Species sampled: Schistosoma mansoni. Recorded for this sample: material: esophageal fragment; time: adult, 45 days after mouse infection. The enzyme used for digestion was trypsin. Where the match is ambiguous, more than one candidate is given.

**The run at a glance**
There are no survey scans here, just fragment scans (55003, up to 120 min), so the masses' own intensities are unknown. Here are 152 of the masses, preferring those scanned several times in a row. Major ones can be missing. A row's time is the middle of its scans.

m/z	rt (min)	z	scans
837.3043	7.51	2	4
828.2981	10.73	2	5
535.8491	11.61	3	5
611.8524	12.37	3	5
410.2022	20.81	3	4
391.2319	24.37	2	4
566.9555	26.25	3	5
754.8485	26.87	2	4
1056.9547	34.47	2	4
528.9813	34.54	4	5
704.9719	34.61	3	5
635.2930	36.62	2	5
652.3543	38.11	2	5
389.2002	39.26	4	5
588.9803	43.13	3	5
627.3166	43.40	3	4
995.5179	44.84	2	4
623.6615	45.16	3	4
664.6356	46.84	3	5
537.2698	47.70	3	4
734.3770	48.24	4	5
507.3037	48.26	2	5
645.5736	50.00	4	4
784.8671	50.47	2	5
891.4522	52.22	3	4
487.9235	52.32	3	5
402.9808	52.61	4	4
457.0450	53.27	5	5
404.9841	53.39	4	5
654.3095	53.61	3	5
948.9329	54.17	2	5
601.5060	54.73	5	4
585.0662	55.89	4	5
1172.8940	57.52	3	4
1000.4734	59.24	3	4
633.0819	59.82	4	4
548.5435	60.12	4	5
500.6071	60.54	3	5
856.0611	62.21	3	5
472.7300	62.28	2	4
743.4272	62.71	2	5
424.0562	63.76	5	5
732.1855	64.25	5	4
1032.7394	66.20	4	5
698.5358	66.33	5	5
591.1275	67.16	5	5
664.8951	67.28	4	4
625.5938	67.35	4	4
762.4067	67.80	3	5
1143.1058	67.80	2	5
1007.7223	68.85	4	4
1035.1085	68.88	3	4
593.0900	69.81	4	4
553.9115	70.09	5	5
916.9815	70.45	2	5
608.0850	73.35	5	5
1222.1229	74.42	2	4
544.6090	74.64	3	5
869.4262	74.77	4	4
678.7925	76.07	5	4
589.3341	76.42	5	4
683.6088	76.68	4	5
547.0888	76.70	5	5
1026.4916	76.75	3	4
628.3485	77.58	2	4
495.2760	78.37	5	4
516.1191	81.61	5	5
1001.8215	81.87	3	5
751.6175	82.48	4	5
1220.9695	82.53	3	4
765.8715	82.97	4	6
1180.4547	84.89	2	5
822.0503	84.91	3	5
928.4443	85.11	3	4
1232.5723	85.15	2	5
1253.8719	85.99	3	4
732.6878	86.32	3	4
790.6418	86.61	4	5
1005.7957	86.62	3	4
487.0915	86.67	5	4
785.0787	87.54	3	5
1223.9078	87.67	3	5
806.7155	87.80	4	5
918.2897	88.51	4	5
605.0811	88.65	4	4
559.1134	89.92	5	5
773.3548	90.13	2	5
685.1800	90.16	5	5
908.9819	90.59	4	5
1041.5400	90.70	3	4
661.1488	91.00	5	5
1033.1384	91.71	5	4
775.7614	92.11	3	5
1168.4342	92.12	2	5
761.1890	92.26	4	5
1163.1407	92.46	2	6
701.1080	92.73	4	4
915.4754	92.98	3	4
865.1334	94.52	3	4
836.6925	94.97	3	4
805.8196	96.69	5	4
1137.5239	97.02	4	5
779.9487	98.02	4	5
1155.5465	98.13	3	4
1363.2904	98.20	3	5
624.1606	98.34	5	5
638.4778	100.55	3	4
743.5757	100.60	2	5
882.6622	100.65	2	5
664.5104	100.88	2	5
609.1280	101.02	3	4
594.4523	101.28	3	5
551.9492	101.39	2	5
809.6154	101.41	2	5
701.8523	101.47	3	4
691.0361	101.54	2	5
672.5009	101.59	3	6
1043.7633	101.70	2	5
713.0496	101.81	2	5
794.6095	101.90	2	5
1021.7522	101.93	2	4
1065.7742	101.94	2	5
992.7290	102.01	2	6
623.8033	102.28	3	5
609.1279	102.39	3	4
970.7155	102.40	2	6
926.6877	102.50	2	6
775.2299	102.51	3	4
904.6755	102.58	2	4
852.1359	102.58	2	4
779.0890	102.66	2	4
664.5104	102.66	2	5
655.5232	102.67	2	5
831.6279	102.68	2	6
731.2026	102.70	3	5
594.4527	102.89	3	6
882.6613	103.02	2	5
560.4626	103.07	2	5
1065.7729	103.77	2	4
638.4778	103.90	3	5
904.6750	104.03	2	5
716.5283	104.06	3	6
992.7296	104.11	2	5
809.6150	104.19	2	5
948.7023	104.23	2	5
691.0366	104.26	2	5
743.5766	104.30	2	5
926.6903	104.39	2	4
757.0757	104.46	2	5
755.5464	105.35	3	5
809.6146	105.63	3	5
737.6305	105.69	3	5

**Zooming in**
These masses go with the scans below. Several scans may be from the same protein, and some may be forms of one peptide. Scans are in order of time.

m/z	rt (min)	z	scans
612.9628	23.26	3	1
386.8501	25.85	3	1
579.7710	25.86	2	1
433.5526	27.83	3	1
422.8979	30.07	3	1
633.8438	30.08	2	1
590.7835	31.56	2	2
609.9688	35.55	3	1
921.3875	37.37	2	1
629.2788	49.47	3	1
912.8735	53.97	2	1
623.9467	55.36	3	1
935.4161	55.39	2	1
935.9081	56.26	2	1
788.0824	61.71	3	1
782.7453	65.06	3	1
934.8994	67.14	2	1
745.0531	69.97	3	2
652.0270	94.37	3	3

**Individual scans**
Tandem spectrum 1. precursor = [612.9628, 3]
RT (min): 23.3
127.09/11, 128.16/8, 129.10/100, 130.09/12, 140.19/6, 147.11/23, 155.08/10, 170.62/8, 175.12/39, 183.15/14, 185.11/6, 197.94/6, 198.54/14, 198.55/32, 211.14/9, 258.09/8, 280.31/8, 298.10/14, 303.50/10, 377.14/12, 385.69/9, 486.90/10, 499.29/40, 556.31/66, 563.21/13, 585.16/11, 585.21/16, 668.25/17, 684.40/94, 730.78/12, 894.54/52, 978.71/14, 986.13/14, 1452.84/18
Ion assignments:
| m/z | ion |
|---|---|
| 147.11 | y1 |
| 499.29 | y5 |
| 556.31 | y6 |
| 684.40 | y7 |
| 894.54 | y9 |
| 258.09 | b2 |
| 129.10 | y1-H2O |
| 130.09 | y1-NH3 |
| 377.14 | b3-H2O |
| 127.09 | internal GP-CO |
| 155.08 | internal GP |
| 183.15 | internal PI-CO |
| 211.14 | internal PI |
| 298.10 | internal HC(+57.02) |
Putative peptide: C(+57.02)PHC(+57.02)SEATPIKGPPTGK
Estimated confidence: probable
Close rivals: -
Source protein: Phosphatidylinositol-4,5-bisphosphate 4-phosphatase (A0A3Q0KD87)

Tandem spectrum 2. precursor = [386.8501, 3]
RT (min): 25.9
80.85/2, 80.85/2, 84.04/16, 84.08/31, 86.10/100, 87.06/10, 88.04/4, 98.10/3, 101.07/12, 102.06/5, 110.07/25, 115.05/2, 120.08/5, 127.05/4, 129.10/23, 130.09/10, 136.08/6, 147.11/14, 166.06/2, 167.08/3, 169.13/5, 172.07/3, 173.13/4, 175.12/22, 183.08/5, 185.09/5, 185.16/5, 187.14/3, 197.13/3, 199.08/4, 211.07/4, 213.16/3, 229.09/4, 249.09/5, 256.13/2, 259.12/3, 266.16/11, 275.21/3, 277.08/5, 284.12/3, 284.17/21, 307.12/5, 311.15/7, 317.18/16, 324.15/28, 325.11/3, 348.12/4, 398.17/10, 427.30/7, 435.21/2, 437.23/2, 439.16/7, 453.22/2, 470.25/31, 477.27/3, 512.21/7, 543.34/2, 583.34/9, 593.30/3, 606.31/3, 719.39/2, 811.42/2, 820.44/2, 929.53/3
Ion assignments:
| m/z | ion |
|---|---|
| 147.11 | y1 |
| 284.17 | y2 |
| 470.25 | y3 |
| 583.34 | y4 |
| 811.42 | y7 |
| 277.08 | b2 |
| 348.12 | b3 |
| 129.10 | y1-H2O |
| 130.09 | y1-NH3 |
| 266.16 | y2-H2O |
| 453.22 | y3-NH3 |
| 284.12 | b3-CH4SO |
| 398.17 | b5-CH4SO |
| 512.21 | b6-CH4SO |
| 249.09 | a2 |
| 115.05 | internal GG |
| 172.07 | internal GN |
| 229.09 | internal GGN |
| 324.15 | internal WH |
| 437.23 | internal IWH |
| 84.04 | imm E-H2O |
| 84.08 | imm K-NH3 |
| 86.10 | imm L/I |
| 87.06 | imm N |
| 102.06 | imm E |
| 110.07 | imm H |
Putative peptide: M(+15.99)EAGGNIWHK
Estimated confidence: secure
Close rivals: -
Source protein: Crp-related (G4V7B6)

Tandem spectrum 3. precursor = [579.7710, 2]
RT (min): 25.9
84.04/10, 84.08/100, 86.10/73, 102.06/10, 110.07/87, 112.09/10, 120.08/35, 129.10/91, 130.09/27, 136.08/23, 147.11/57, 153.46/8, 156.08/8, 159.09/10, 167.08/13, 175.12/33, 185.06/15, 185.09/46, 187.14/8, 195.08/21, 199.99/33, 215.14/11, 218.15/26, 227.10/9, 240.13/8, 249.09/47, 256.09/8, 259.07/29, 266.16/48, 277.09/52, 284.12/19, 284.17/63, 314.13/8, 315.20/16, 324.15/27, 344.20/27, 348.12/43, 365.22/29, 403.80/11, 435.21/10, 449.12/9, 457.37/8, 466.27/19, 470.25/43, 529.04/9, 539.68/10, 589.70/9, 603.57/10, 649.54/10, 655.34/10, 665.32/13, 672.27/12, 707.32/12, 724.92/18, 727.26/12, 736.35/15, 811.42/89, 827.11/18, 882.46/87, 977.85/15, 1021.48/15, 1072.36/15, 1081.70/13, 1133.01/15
Same neutral mass as scan 2, at another charge and at about the same time. Recurring here: scan 2's b2, b3, y1, y2, y3 and y7.
Ion assignments:
| m/z | ion |
|---|---|
| 147.11 | y1 |
| 284.17 | y2 |
| 470.25 | y3 |
| 811.42 | y7 |
| 882.46 | y8 |
| 277.09 | b2 |
| 348.12 | b3 |
| 129.10 | y1-H2O |
| 130.09 | y1-NH3 |
| 266.16 | y2-H2O |
| 259.07 | b2-H2O |
| 284.12 | b3-CH4SO |
| 672.27 | b7-NH3 |
| 249.09 | a2 |
| 324.15 | internal WH |
| 84.04 | imm E-H2O |
| 84.08 | imm K-NH3 |
| 86.10 | imm L/I |
| 102.06 | imm E |
| 110.07 | imm H |
| 159.09 | imm W |
Putative peptide: M(+15.99)EAGGNIWHK
Estimated confidence: secure
Close rivals: -
Source protein: Crp-related (G4V7B6)

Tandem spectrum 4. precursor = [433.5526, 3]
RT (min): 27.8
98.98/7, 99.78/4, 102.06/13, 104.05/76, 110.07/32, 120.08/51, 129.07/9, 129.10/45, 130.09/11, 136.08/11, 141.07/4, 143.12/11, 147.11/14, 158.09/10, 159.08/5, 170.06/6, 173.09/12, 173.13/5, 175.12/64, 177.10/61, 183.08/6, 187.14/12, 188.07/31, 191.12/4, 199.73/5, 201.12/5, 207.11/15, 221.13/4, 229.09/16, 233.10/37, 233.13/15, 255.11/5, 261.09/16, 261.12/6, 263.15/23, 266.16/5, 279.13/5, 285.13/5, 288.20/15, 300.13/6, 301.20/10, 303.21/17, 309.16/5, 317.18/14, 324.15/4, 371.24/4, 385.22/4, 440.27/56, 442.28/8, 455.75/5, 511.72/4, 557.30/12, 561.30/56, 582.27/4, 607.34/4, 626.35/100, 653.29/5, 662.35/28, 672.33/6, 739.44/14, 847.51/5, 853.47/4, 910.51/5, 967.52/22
Ion assignments:
| m/z | ion |
|---|---|
| 175.12 | y1 |
| 303.21 | y2 |
| 440.27 | y3 |
| 626.35 | y4 |
| 739.44 | y5 |
| 455.75 | y7^2 |
| 967.52 | y8 |
| 261.09 | b2 |
| 158.09 | y1-NH3 |
| 233.10 | a2 |
| 129.07 | internal AG |
| 229.09 | internal GGN |
| 266.16 | internal HK |
| 300.13 | internal AGGN |
| 324.15 | internal WH |
| 102.06 | imm E |
| 104.05 | imm M |
| 110.07 | imm H |
Putative peptide: MEAGGNIWHKR
Estimated confidence: secure
Close rivals: -
Source protein: Crp-related (G4V7B6)

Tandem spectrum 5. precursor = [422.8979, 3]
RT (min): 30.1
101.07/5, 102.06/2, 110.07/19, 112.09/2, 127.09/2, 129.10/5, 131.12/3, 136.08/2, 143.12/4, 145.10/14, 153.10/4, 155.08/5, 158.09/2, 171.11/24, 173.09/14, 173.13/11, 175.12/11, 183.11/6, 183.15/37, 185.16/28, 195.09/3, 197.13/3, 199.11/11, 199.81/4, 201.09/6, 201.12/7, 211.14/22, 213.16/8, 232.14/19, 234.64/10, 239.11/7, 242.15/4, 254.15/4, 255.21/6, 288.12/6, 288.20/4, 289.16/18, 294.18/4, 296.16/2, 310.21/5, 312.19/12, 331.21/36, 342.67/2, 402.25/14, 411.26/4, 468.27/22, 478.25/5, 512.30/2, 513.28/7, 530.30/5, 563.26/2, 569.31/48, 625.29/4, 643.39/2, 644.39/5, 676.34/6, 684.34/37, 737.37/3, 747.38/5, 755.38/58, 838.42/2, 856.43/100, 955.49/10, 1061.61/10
Ion assignments:
| m/z | ion |
|---|---|
| 175.12 | y1 |
| 232.14 | y2 |
| 331.21 | y3 |
| 468.27 | y4 |
| 234.64 | y4^2 |
| 569.31 | y5 |
| 684.34 | y6 |
| 342.67 | y6^2 |
| 755.38 | y7 |
| 856.43 | y8 |
| 955.49 | y9 |
| 478.25 | y9^2 |
| 199.11 | b2 |
| 312.19 | b3 |
| 411.26 | b4 |
| 158.09 | y1-NH3 |
| 737.37 | y7-H2O |
| 838.42 | y8-H2O |
| 294.18 | b3-H2O |
| 171.11 | a2 |
| 145.10 | internal TA-CO |
| 155.08 | internal TA-H2O |
| 173.09 | internal TA |
| 173.13 | internal VT-CO |
| 183.11 | internal VT-H2O |
| 183.15 | internal PL-CO |
| 185.16 | internal LV-CO |
| 201.12 | internal VT |
| 211.14 | internal PL |
| 213.16 | internal LV |
| 239.11 | internal TH |
| 288.12 | internal TAD |
| 310.21 | internal PLV |
| 110.07 | imm H |
| 112.09 | imm R-NH3 |
Putative peptide: TPLVTADTHVGR
Estimated confidence: secure
Close rivals: -
Source protein: Phosphatidylinositol-4,5-bisphosphate 4-phosphatase (A0A3Q0KD87)
Likely co-fragmented peptide: EALQIGGR (2+), giving b2 201.09, y3 289.16, y4 402.25, y5 530.30, y6 643.39

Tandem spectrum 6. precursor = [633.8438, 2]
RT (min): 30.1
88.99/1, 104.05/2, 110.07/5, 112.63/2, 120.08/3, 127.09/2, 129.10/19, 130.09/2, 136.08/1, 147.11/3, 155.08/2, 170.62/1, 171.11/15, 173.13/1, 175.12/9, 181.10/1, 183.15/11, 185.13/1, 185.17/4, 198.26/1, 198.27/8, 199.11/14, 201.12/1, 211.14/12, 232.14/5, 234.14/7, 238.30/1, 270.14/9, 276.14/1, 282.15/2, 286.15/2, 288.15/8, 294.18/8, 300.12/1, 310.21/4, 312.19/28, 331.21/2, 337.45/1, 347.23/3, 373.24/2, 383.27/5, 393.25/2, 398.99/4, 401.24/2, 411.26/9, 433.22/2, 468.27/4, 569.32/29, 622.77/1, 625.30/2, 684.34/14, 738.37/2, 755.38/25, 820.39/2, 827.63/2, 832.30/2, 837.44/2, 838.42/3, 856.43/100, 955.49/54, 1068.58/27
The same neutral mass as scan 5, at another charge and at about the same time. The peaks in common include that scan's y2, y3, y4, y5, y6, y7, y8 and y9.
Ion assignments:
| m/z | ion |
|---|---|
| 175.12 | y1 |
| 232.14 | y2 |
| 331.21 | y3 |
| 468.27 | y4 |
| 569.32 | y5 |
| 684.34 | y6 |
| 755.38 | y7 |
| 856.43 | y8 |
| 955.49 | y9 |
| 1068.58 | y10 |
| 199.11 | b2 |
| 312.19 | b3 |
| 411.26 | b4 |
| 838.42 | y8-H2O |
| 181.10 | b2-H2O |
| 294.18 | b3-H2O |
| 393.25 | b4-H2O |
| 171.11 | a2 |
| 383.27 | a4 |
| 173.13 | internal VT-CO |
| 183.15 | internal PL-CO |
| 201.12 | internal VT |
| 211.14 | internal PL |
| 310.21 | internal PLV |
| 110.07 | imm H |
Putative peptide: TPLVTADTHVGR
Estimated confidence: secure
Close rivals: -
Source protein: Phosphatidylinositol-4,5-bisphosphate 4-phosphatase (A0A3Q0KD87)

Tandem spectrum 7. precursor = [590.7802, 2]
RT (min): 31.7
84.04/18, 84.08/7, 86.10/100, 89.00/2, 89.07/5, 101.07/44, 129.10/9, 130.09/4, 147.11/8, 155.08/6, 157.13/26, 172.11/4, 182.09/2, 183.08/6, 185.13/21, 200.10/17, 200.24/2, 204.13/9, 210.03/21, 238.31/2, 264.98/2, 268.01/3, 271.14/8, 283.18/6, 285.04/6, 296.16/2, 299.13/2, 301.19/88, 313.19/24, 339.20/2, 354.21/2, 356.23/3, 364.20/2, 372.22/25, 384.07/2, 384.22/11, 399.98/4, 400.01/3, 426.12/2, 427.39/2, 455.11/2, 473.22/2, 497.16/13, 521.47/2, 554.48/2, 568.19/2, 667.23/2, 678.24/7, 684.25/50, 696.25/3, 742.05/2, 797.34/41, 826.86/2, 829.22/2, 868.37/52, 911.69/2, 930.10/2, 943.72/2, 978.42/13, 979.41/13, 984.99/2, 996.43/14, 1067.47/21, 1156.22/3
Ion assignments: none made
Putative peptide: unidentified

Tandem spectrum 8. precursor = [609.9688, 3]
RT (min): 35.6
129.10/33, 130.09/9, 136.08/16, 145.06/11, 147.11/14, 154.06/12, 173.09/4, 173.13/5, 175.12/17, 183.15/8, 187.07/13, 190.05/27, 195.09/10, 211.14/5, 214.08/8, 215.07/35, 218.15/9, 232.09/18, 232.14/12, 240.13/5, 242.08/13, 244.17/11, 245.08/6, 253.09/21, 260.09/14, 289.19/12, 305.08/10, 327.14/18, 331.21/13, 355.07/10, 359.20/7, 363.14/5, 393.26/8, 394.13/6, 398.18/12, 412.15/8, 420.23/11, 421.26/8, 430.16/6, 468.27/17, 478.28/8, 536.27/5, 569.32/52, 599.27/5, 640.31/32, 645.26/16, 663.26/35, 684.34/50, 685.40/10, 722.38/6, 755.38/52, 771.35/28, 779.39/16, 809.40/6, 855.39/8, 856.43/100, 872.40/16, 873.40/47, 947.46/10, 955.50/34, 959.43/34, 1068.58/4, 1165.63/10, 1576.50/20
Against scan 6, the neutral mass is about 561.21 Da heavier. The peaks in common include that scan's y3, y4, y5, y6, y7, y8, y9 and y10. Shifted by that mass: scan 6's b3 to 873.40 (b7 here).
Ion assignments:
| m/z | ion |
|---|---|
| 175.12 | y1 |
| 232.14 | y2 |
| 331.21 | y3 |
| 468.27 | y4 |
| 569.32 | y5 |
| 684.34 | y6 |
| 755.38 | y7 |
| 856.43 | y8 |
| 955.50 | y9 |
| 1068.58 | y10 |
| 1165.63 | y11 |
| 190.05 | b1 |
| 305.08 | b2 |
| 663.26 | b5 |
| 873.40 | b7 |
| 599.27 | b5-CH4SO |
| 645.26 | b5-H2O |
| 809.40 | b7-CH4SO |
| 855.39 | b7-H2O |
| 173.09 | internal TA |
| 183.15 | internal PL-CO |
| 187.07 | internal AD |
| 211.14 | internal PL |
| 245.08 | internal DE |
Putative peptide: (+42.01)-M(+15.99)DEKTPLVTADTHVGR
Estimated confidence: secure
Close rivals: -
Source protein: Phosphatidylinositol-4,5-bisphosphate 4-phosphatase (A0A3Q0KD87)

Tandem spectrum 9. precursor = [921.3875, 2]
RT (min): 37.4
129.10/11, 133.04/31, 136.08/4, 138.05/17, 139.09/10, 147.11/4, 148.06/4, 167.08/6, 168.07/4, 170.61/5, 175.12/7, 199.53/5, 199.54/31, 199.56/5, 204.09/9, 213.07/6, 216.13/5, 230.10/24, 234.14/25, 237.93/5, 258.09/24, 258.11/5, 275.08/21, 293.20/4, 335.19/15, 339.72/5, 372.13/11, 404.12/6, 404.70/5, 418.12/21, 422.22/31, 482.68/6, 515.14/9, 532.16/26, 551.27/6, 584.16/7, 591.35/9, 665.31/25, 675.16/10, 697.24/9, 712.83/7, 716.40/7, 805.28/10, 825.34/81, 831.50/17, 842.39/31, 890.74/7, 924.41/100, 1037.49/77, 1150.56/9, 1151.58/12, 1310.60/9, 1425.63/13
Ion assignments:
| m/z | ion |
|---|---|
| 147.11 | y1 |
| 234.14 | y2 |
| 335.19 | y3 |
| 422.22 | y4 |
| 551.27 | y5 |
| 665.31 | y6 |
| 825.34 | y7 |
| 924.41 | y8 |
| 1037.49 | y9 |
| 1310.60 | y11 |
| 712.83 | y12^2 |
| 258.09 | b2 |
| 418.12 | b3 |
| 532.16 | b4 |
| 805.28 | b6 |
| 129.10 | y1-H2O |
| 216.13 | y2-H2O |
| 515.14 | b4-NH3 |
| 675.16 | b5-NH3 |
| 133.04 | a1 |
| 230.10 | a2 |
| 275.08 | internal C(+57.02)N |
| 372.13 | internal PC(+57.02)N |
| 404.12 | internal C(+57.02)NE |
Putative peptide: C(+57.02)PC(+57.02)NC(+57.02)LLVC(+57.02)NESTSK
Estimated confidence: secure
Close rivals: -
Source protein: Phosphatidylinositol-4,5-bisphosphate 4-phosphatase (A0A3Q0KD87)

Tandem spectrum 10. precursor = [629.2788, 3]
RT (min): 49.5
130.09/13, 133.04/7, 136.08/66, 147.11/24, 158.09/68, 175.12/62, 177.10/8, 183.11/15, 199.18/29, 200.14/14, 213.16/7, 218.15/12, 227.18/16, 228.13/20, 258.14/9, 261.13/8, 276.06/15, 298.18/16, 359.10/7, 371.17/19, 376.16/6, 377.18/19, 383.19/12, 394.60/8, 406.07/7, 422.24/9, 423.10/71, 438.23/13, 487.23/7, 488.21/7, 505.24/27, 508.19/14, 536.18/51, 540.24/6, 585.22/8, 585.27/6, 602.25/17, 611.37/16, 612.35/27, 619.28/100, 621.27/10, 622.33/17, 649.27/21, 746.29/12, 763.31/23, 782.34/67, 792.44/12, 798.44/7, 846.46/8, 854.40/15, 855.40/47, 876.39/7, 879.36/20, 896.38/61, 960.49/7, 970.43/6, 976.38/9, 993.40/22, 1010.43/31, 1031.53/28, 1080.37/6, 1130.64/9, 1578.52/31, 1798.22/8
Ion assignments:
| m/z | ion |
|---|---|
| 175.12 | y1 |
| 377.18 | y3 |
| 505.24 | y4 |
| 619.28 | y5 |
| 782.34 | y6 |
| 896.38 | y7 |
| 1010.43 | y8 |
| 276.06 | b2 |
| 423.10 | b3 |
| 536.18 | b4 |
| 649.27 | b5 |
| 763.31 | b6 |
| 876.39 | b7 |
| 158.09 | y1-NH3 |
| 487.23 | y4-H2O |
| 488.21 | y4-NH3 |
| 602.25 | y5-NH3 |
| 879.36 | y7-NH3 |
| 993.40 | y8-NH3 |
| 854.40 | y14-H2O^2 |
| 359.10 | b3-CH4SO |
| 585.27 | b5-CH4SO |
| 746.29 | b6-NH3 |
| 133.04 | a1 |
| 508.19 | a4 |
| 621.27 | a5 |
| 199.18 | internal LL-CO |
| 200.14 | internal LN-CO |
| 227.18 | internal LL |
| 228.13 | internal LN |
| 261.13 | internal M(+15.99)L |
| 376.16 | internal DM(+15.99)L |
| 136.08 | imm Y |
Putative peptide: C(+57.02)DM(+15.99)LLNLNNYNQSDR
Estimated confidence: secure
Close rivals: -
Source protein: Crp-related (G4V7B6)

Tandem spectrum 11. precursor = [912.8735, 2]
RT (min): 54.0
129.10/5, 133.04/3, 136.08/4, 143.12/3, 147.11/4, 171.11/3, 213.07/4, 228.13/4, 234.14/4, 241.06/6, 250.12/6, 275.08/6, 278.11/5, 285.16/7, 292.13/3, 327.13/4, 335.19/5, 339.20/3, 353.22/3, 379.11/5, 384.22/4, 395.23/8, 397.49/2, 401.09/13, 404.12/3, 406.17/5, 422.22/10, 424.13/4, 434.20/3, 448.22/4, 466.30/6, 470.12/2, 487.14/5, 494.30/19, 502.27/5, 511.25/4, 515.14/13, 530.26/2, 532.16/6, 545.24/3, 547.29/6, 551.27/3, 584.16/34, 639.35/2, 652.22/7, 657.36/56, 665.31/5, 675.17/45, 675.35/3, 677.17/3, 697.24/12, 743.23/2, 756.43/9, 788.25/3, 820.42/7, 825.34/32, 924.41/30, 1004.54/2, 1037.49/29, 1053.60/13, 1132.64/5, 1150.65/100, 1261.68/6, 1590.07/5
Relative to scan 9, this peptide measures about 17.03 Da lighter. Shared peaks include scan 9's y2, y3, y4, y5, y6, y7, y8 and y9. Moved by the same mass: scan 9's b2 to 241.06, b3 to 401.09, b4 to 515.14, b6 to 788.25.
Ion assignments:
| m/z | ion |
|---|---|
| 147.11 | y1 |
| 234.14 | y2 |
| 335.19 | y3 |
| 422.22 | y4 |
| 551.27 | y5 |
| 665.31 | y6 |
| 825.34 | y7 |
| 924.41 | y8 |
| 1037.49 | y9 |
| 241.06 | b2 |
| 401.09 | b3 |
| 515.14 | b4 |
| 675.17 | b5 |
| 788.25 | b6 |
| 129.10 | y1-H2O |
| 213.07 | a2 |
| 487.14 | a4 |
| 404.12 | internal C(+57.02)NE |
| 532.16 | internal PC(+57.02)NC(+57.02) |
| 133.04 | imm C(cam) |
Putative peptide: C(+39.99)PC(+57.02)NC(+57.02)LLVC(+57.02)NESTSK
Estimated confidence: favoured
Close rivals: -
Source protein: Phosphatidylinositol-4,5-bisphosphate 4-phosphatase (A0A3Q0KD87), if the peptide is right

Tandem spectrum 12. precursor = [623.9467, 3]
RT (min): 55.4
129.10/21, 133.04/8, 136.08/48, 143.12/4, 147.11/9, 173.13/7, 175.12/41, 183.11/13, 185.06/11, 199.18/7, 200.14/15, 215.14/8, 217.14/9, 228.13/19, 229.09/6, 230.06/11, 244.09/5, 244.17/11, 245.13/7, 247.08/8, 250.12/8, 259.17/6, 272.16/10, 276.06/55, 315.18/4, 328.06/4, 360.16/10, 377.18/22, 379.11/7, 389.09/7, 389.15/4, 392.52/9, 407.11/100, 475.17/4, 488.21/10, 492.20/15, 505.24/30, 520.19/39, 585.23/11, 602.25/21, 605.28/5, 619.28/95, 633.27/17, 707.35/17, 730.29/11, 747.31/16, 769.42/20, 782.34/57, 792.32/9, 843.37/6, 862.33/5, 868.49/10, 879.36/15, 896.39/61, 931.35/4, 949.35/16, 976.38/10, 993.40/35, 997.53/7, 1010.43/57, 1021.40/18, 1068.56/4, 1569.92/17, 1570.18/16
Compared with scan 10, this peptide measures about 16.00 Da lighter. Recurring here: scan 10's b2, y1, y3, y4, y5, y6, y7 and y8. Moved by the same mass: scan 10's b3 to 407.11, b4 to 520.19, b5 to 633.27, b6 to 747.31.
Ion assignments:
| m/z | ion |
|---|---|
| 175.12 | y1 |
| 377.18 | y3 |
| 505.24 | y4 |
| 619.28 | y5 |
| 782.34 | y6 |
| 896.39 | y7 |
| 1010.43 | y8 |
| 276.06 | b2 |
| 407.11 | b3 |
| 520.19 | b4 |
| 633.27 | b5 |
| 747.31 | b6 |
| 488.21 | y4-NH3 |
| 602.25 | y5-NH3 |
| 879.36 | y7-NH3 |
| 993.40 | y8-NH3 |
| 389.09 | b3-H2O |
| 730.29 | b6-NH3 |
| 843.37 | b7-NH3 |
| 133.04 | a1 |
| 379.11 | a3 |
| 492.20 | a4 |
| 605.28 | a5 |
| 200.14 | internal LN-CO |
| 217.14 | internal ML-CO |
| 228.13 | internal LN |
| 229.09 | internal NN |
| 245.13 | internal ML |
| 247.08 | internal DM |
| 360.16 | internal DML |
| 136.08 | imm Y |
Putative peptide: C(+57.02)DMLLNLNNYNQSDR
Estimated confidence: secure
Close rivals: -
Source protein: Crp-related (G4V7B6)

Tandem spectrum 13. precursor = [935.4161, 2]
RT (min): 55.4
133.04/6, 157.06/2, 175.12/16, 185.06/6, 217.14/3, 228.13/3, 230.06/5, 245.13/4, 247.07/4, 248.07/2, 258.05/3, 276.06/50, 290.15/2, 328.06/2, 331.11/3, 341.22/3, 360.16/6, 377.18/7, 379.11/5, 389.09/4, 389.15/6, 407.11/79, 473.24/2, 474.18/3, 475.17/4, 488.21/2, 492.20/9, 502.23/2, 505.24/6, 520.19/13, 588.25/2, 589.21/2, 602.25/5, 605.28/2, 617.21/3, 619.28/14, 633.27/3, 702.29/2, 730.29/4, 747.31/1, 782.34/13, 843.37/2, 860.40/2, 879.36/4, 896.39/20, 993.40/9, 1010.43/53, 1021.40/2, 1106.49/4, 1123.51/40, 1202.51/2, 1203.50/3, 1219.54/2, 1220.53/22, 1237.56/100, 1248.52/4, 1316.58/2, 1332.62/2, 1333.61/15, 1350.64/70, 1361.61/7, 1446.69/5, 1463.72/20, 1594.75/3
Same neutral mass as scan 12, at another charge and at about the same time. The peaks in common include scan 12's b6, y1, y3, y4, y5, y6, y7 and y8.
Ion assignments:
| m/z | ion |
|---|---|
| 175.12 | y1 |
| 290.15 | y2 |
| 377.18 | y3 |
| 505.24 | y4 |
| 619.28 | y5 |
| 782.34 | y6 |
| 896.39 | y7 |
| 1010.43 | y8 |
| 1123.51 | y9 |
| 1237.56 | y10 |
| 1350.64 | y11 |
| 1463.72 | y12 |
| 276.06 | b2 |
| 407.11 | b3 |
| 520.19 | b4 |
| 633.27 | b5 |
| 747.31 | b6 |
| 860.40 | b7 |
| 488.21 | y4-NH3 |
| 602.25 | y5-NH3 |
| 879.36 | y7-NH3 |
| 993.40 | y8-NH3 |
| 1106.49 | y9-NH3 |
| 1219.54 | y10-H2O |
| 1220.53 | y10-NH3 |
| 1332.62 | y11-H2O |
| 1333.61 | y11-NH3 |
| 1446.69 | y12-NH3 |
| 258.05 | b2-H2O |
| 389.09 | b3-H2O |
| 730.29 | b6-NH3 |
| 843.37 | b7-NH3 |
| 133.04 | a1 |
| 248.07 | a2 |
| 379.11 | a3 |
| 492.20 | a4 |
| 605.28 | a5 |
| 217.14 | internal ML-CO |
| 228.13 | internal LN |
| 245.13 | internal ML |
| 247.07 | internal DM |
| 341.22 | internal LLN |
| 360.16 | internal DML |
| 473.24 | internal DMLL |
Putative peptide: C(+57.02)DMLLNLNNYNQSDR
Estimated confidence: secure
Close rivals: -
Source protein: Crp-related (G4V7B6)

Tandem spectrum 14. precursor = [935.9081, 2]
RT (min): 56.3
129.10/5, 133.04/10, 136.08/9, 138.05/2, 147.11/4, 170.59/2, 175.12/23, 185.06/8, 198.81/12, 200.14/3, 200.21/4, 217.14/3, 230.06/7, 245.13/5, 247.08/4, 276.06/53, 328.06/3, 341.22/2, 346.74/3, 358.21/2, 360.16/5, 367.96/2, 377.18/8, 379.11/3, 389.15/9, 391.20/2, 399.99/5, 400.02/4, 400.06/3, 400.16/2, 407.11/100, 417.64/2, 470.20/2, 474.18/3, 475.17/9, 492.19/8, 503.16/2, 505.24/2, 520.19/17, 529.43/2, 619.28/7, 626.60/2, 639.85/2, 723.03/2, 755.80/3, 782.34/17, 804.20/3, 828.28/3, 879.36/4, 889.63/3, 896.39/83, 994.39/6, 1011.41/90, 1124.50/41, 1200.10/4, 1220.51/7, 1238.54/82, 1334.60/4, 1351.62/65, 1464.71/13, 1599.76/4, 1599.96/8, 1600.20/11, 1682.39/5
Relative to scan 12, the neutral mass is about 0.98 Da heavier. The peaks in common include scan 12's b3, b4, y1, y3, y4, y5, y6 and y7. Shifted by that mass: scan 12's y8 to 1011.41.
Ion assignments:
| m/z | ion |
|---|---|
| 175.12 | y1 |
| 377.18 | y3 |
| 505.24 | y4 |
| 619.28 | y5 |
| 782.34 | y6 |
| 896.39 | y7 |
| 1011.41 | y8 |
| 1124.50 | y9 |
| 1238.54 | y10 |
| 1351.62 | y11 |
| 1464.71 | y12 |
| 276.06 | b2 |
| 407.11 | b3 |
| 520.19 | b4 |
| 879.36 | y7-NH3 |
| 994.39 | y8-NH3 |
| 1334.60 | y11-NH3 |
| 133.04 | a1 |
| 379.11 | a3 |
| 492.19 | a4 |
| 217.14 | internal ML-CO |
| 245.13 | internal ML |
| 247.08 | internal DM |
| 341.22 | internal LLN |
| 358.21 | internal MLL |
| 360.16 | internal DML |
| 136.08 | imm Y |
Putative peptide: C(+57.02)DMLLNLN(+0.98)NYNQSDR
Estimated confidence: secure
Close rivals: -
Source protein: Crp-related (G4V7B6)

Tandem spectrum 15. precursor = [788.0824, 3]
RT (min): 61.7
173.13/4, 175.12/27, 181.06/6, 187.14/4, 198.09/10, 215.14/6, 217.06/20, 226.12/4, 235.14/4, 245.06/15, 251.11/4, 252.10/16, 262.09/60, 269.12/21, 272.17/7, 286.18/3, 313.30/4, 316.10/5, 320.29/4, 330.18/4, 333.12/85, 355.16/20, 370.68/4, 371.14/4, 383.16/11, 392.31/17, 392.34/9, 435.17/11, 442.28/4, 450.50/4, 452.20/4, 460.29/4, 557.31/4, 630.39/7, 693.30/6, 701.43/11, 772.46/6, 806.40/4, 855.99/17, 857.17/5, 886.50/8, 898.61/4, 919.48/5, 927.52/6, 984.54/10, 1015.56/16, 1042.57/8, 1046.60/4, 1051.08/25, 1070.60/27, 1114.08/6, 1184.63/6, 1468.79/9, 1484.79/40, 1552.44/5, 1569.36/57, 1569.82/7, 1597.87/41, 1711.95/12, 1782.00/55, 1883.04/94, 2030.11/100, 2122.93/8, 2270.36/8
Ion assignments:
| m/z | ion |
|---|---|
| 175.12 | y1 |
| 460.29 | y4 |
| 630.39 | y6 |
| 701.43 | y7 |
| 772.46 | y8 |
| 886.50 | y9 |
| 1070.60 | y11 |
| 1184.63 | y12 |
| 1484.79 | y15 |
| 1597.87 | y16 |
| 855.99 | y17^2 |
| 1782.00 | y18 |
| 1883.04 | y19 |
| 2030.11 | y20 |
| 1015.56 | y20^2 |
| 1051.08 | y21^2 |
| 262.09 | b2 |
| 333.12 | b3 |
| 330.18 | y3-NH3 |
| 442.28 | y4-H2O |
| 1042.57 | y21-NH3^2 |
| 198.09 | b2-CH4SO |
| 245.06 | b2-NH3 |
| 269.12 | b3-CH4SO |
| 316.10 | b3-NH3 |
| 187.14 | internal IT-CO |
| 215.14 | internal IT |
| 286.18 | internal TAL |
Putative peptide: M(+15.99)NAFTALLSGRNPSNAAGLITAR
Estimated confidence: secure
Close rivals: -
Source protein: Phosphatidylinositol-4,5-bisphosphate 4-phosphatase (A0A3Q0KD87)

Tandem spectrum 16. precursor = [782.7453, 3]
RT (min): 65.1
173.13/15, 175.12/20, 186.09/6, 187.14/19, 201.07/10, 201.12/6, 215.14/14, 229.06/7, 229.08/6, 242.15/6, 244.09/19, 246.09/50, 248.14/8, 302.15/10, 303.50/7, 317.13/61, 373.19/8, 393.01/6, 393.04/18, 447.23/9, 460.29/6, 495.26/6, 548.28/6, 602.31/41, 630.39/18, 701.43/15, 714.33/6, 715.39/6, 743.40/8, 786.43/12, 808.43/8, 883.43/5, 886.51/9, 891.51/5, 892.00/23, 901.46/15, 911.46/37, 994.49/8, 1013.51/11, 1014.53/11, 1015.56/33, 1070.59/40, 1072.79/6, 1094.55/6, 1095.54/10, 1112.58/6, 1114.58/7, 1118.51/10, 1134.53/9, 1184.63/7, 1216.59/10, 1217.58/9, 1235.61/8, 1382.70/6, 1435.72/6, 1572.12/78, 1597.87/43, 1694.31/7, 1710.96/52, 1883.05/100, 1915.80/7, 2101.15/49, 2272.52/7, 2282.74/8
Relative to scan 15, this peptide measures about 16.01 Da lighter. Recurring here: scan 15's y6, y7, y9, y11, y12, y16, y19 and y20^2.
Ion assignments:
| m/z | ion |
|---|---|
| 175.12 | y1 |
| 460.29 | y4 |
| 630.39 | y6 |
| 701.43 | y7 |
| 886.51 | y9 |
| 1070.59 | y11 |
| 1184.63 | y12 |
| 1597.87 | y16 |
| 1710.96 | y17 |
| 891.51 | y18^2 |
| 1883.05 | y19 |
| 1015.56 | y20^2 |
| 2101.15 | y21 |
| 246.09 | b2 |
| 317.13 | b3 |
| 229.06 | b2-NH3 |
| 173.13 | internal LS-CO |
| 186.09 | internal NA |
| 187.14 | internal IT-CO |
| 201.12 | internal LS |
| 215.14 | internal IT |
| 242.15 | internal AGL |
Putative peptide: MNAFTALLSGRNPSNAAGLITAR
Estimated confidence: probable
Close rivals: -
Source protein: Phosphatidylinositol-4,5-bisphosphate 4-phosphatase (A0A3Q0KD87)
Likely co-fragmented peptide: DSFSDLDALPC(+57.02)GLR (2+), giving y5 602.31, y6 715.39, y7 786.43, y8 901.46, y11 1216.59

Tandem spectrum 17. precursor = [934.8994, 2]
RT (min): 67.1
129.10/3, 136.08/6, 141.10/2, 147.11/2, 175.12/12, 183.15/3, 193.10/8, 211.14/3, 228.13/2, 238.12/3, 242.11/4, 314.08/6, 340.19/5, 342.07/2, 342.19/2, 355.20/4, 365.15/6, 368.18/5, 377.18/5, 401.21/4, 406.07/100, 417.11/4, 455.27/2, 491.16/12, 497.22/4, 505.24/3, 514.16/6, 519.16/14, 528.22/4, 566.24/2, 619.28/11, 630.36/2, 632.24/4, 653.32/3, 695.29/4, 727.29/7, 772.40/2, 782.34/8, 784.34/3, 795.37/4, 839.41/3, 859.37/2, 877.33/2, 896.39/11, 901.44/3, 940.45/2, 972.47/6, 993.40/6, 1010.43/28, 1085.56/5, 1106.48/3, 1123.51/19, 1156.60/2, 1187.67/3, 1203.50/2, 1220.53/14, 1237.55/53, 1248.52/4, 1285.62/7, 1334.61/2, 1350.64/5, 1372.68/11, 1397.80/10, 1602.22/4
Relative to scan 10, this peptide measures about 17.03 Da lighter. Recurring here: scan 10's y1, y3, y4, y5, y6, y7 and y8. Moved by the same mass: scan 10's b3 to 406.07, b4 to 519.16, b5 to 632.24, b7 to 859.37.
Ion assignments:
| m/z | ion |
|---|---|
| 175.12 | y1 |
| 377.18 | y3 |
| 505.24 | y4 |
| 619.28 | y5 |
| 782.34 | y6 |
| 896.39 | y7 |
| 1010.43 | y8 |
| 1123.51 | y9 |
| 1237.55 | y10 |
| 1350.64 | y11 |
| 406.07 | b3 |
| 519.16 | b4 |
| 632.24 | b5 |
| 859.37 | b7 |
| 993.40 | y8-NH3 |
| 1106.48 | y9-NH3 |
| 1220.53 | y10-NH3 |
| 342.07 | b3-CH4SO |
| 795.37 | b7-CH4SO |
| 491.16 | a4 |
| 228.13 | internal LN |
| 136.08 | imm Y |
Putative peptide: C(+39.99)DM(+15.99)LLNLNNYNQSDR
Estimated confidence: favoured
Close rivals: -
Source protein: Crp-related (G4V7B6), if the peptide is right

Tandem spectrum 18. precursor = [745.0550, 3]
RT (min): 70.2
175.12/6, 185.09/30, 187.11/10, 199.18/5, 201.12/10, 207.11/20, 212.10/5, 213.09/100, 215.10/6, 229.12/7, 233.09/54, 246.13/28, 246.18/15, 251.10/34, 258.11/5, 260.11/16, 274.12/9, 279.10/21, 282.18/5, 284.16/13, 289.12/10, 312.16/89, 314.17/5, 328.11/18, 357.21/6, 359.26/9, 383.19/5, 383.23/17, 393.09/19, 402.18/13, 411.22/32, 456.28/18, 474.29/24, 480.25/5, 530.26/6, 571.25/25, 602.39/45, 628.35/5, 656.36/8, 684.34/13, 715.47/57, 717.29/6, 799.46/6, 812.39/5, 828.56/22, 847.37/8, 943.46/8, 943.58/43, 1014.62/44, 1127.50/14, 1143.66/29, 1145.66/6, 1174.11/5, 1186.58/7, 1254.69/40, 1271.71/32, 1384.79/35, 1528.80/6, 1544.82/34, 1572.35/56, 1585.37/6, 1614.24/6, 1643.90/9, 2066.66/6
Ion assignments:
| m/z | ion |
|---|---|
| 246.18 | y2 |
| 359.26 | y3 |
| 474.29 | y4 |
| 602.39 | y5 |
| 715.47 | y6 |
| 828.56 | y7 |
| 943.58 | y8 |
| 1014.62 | y9 |
| 1143.66 | y10 |
| 1271.71 | y11 |
| 1384.79 | y12 |
| 1544.82 | y13 |
| 1643.90 | y14 |
| 279.10 | b2 |
| 456.28 | y4-H2O |
| 1254.69 | y11-NH3 |
| 251.10 | a2 |
| 185.09 | internal DP-CO |
| 187.11 | internal DV-CO |
| 201.12 | internal DI-CO |
| 213.09 | internal DP |
| 215.10 | internal DV |
| 229.12 | internal DI |
| 246.13 | internal C(+57.02)L-CO |
| 258.11 | internal QE |
| 260.11 | internal VC(+57.02) |
| 274.12 | internal C(+57.02)L |
| 312.16 | internal PDV |
| 314.17 | internal DVV |
| 328.11 | internal DPD |
| 357.21 | internal IKD |
| 402.18 | internal C(+57.02)LQ |
| 411.22 | internal PDVV |
| 571.25 | internal PDVVC(+57.02) |
| 684.34 | internal PDVVC(+57.02)L |
Putative peptide: YDPDVVC(+57.02)LQEADIIKDIVK
Estimated confidence: secure
Close rivals: -
Source protein: Nocturnin (A0A3Q0KJY7)

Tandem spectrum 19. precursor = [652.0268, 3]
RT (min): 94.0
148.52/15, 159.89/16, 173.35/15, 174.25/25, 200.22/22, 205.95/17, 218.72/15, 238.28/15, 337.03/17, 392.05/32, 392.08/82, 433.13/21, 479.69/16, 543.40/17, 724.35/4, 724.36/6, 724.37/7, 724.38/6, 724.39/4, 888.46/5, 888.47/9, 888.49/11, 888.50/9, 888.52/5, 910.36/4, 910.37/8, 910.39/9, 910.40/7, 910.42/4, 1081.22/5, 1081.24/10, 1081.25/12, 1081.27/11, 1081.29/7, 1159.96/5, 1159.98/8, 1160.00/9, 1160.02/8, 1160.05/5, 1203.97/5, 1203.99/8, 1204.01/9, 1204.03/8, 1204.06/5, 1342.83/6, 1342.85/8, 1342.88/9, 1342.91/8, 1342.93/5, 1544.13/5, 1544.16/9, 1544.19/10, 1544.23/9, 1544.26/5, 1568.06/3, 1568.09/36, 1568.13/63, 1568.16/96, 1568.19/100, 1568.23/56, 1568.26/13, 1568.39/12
Ion assignments:
| m/z | ion |
|---|---|
| 724.38 | b13^2 |
Putative peptide: INKSKLGNDTYNVVLYL
Estimated confidence: uncertain
Close rivals: -
Source protein: GIY-YIG domain-containing protein (G4VIY0), if the peptide is right

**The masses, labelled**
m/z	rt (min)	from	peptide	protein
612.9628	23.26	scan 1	C(+57.02)PHC(+57.02)SEATPIKGPPTGK	Phosphatidylinositol-4,5-bisphosphate 4-phosphatase (A0A3Q0KD87)
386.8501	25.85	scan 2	M(+15.99)EAGGNIWHK	Crp-related (G4V7B6)
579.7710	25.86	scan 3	M(+15.99)EAGGNIWHK	Crp-related (G4V7B6)
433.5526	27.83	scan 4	MEAGGNIWHKR	Crp-related (G4V7B6)
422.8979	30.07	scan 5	TPLVTADTHVGR	Phosphatidylinositol-4,5-bisphosphate 4-phosphatase (A0A3Q0KD87)
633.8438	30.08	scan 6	TPLVTADTHVGR	Phosphatidylinositol-4,5-bisphosphate 4-phosphatase (A0A3Q0KD87)
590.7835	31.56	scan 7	unknown	-
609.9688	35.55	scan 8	(+42.01)-M(+15.99)DEKTPLVTADTHVGR	Phosphatidylinositol-4,5-bisphosphate 4-phosphatase (A0A3Q0KD87)
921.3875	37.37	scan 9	C(+57.02)PC(+57.02)NC(+57.02)LLVC(+57.02)NESTSK	Phosphatidylinositol-4,5-bisphosphate 4-phosphatase (A0A3Q0KD87)
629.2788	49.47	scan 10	C(+57.02)DM(+15.99)LLNLNNYNQSDR	Crp-related (G4V7B6)
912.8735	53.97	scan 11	C(+39.99)PC(+57.02)NC(+57.02)LLVC(+57.02)NESTSK (uncertain)	Phosphatidylinositol-4,5-bisphosphate 4-phosphatase (A0A3Q0KD87), if the peptide is right
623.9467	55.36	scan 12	C(+57.02)DMLLNLNNYNQSDR	Crp-related (G4V7B6)
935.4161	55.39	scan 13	C(+57.02)DMLLNLNNYNQSDR	Crp-related (G4V7B6)
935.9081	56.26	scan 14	C(+57.02)DMLLNLN(+0.98)NYNQSDR	Crp-related (G4V7B6)
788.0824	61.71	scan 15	M(+15.99)NAFTALLSGRNPSNAAGLITAR	Phosphatidylinositol-4,5-bisphosphate 4-phosphatase (A0A3Q0KD87)
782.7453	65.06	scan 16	MNAFTALLSGRNPSNAAGLITAR	Phosphatidylinositol-4,5-bisphosphate 4-phosphatase (A0A3Q0KD87)
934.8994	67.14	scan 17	C(+39.99)DM(+15.99)LLNLNNYNQSDR (uncertain)	Crp-related (G4V7B6), if the peptide is right
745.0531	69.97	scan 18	YDPDVVC(+57.02)LQEADIIKDIVK	Nocturnin (A0A3Q0KJY7)
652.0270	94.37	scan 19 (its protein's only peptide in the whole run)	INKSKLGNDTYNVVLYL (uncertain)	GIY-YIG domain-containing protein (G4VIY0), if the peptide is right (rests on one peptide)

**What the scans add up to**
- Scans 1, 5, 6, 8, 9, 15 and 16: 5 peptides of Phosphatidylinositol-4,5-bisphosphate 4-phosphatase (A0A3Q0KD87). These scans cover residues 1-16, 59-75, 80-94 and 163-185 of its 271 residues. Scan 11 may belong here too.
- Scans 2, 3, 4, 10, 12, 13 and 14: 3 peptides of Crp-related (G4V7B6). These scans cover residues 24-34 and 41-55 of its 76 residues. Scan 17 may belong here too.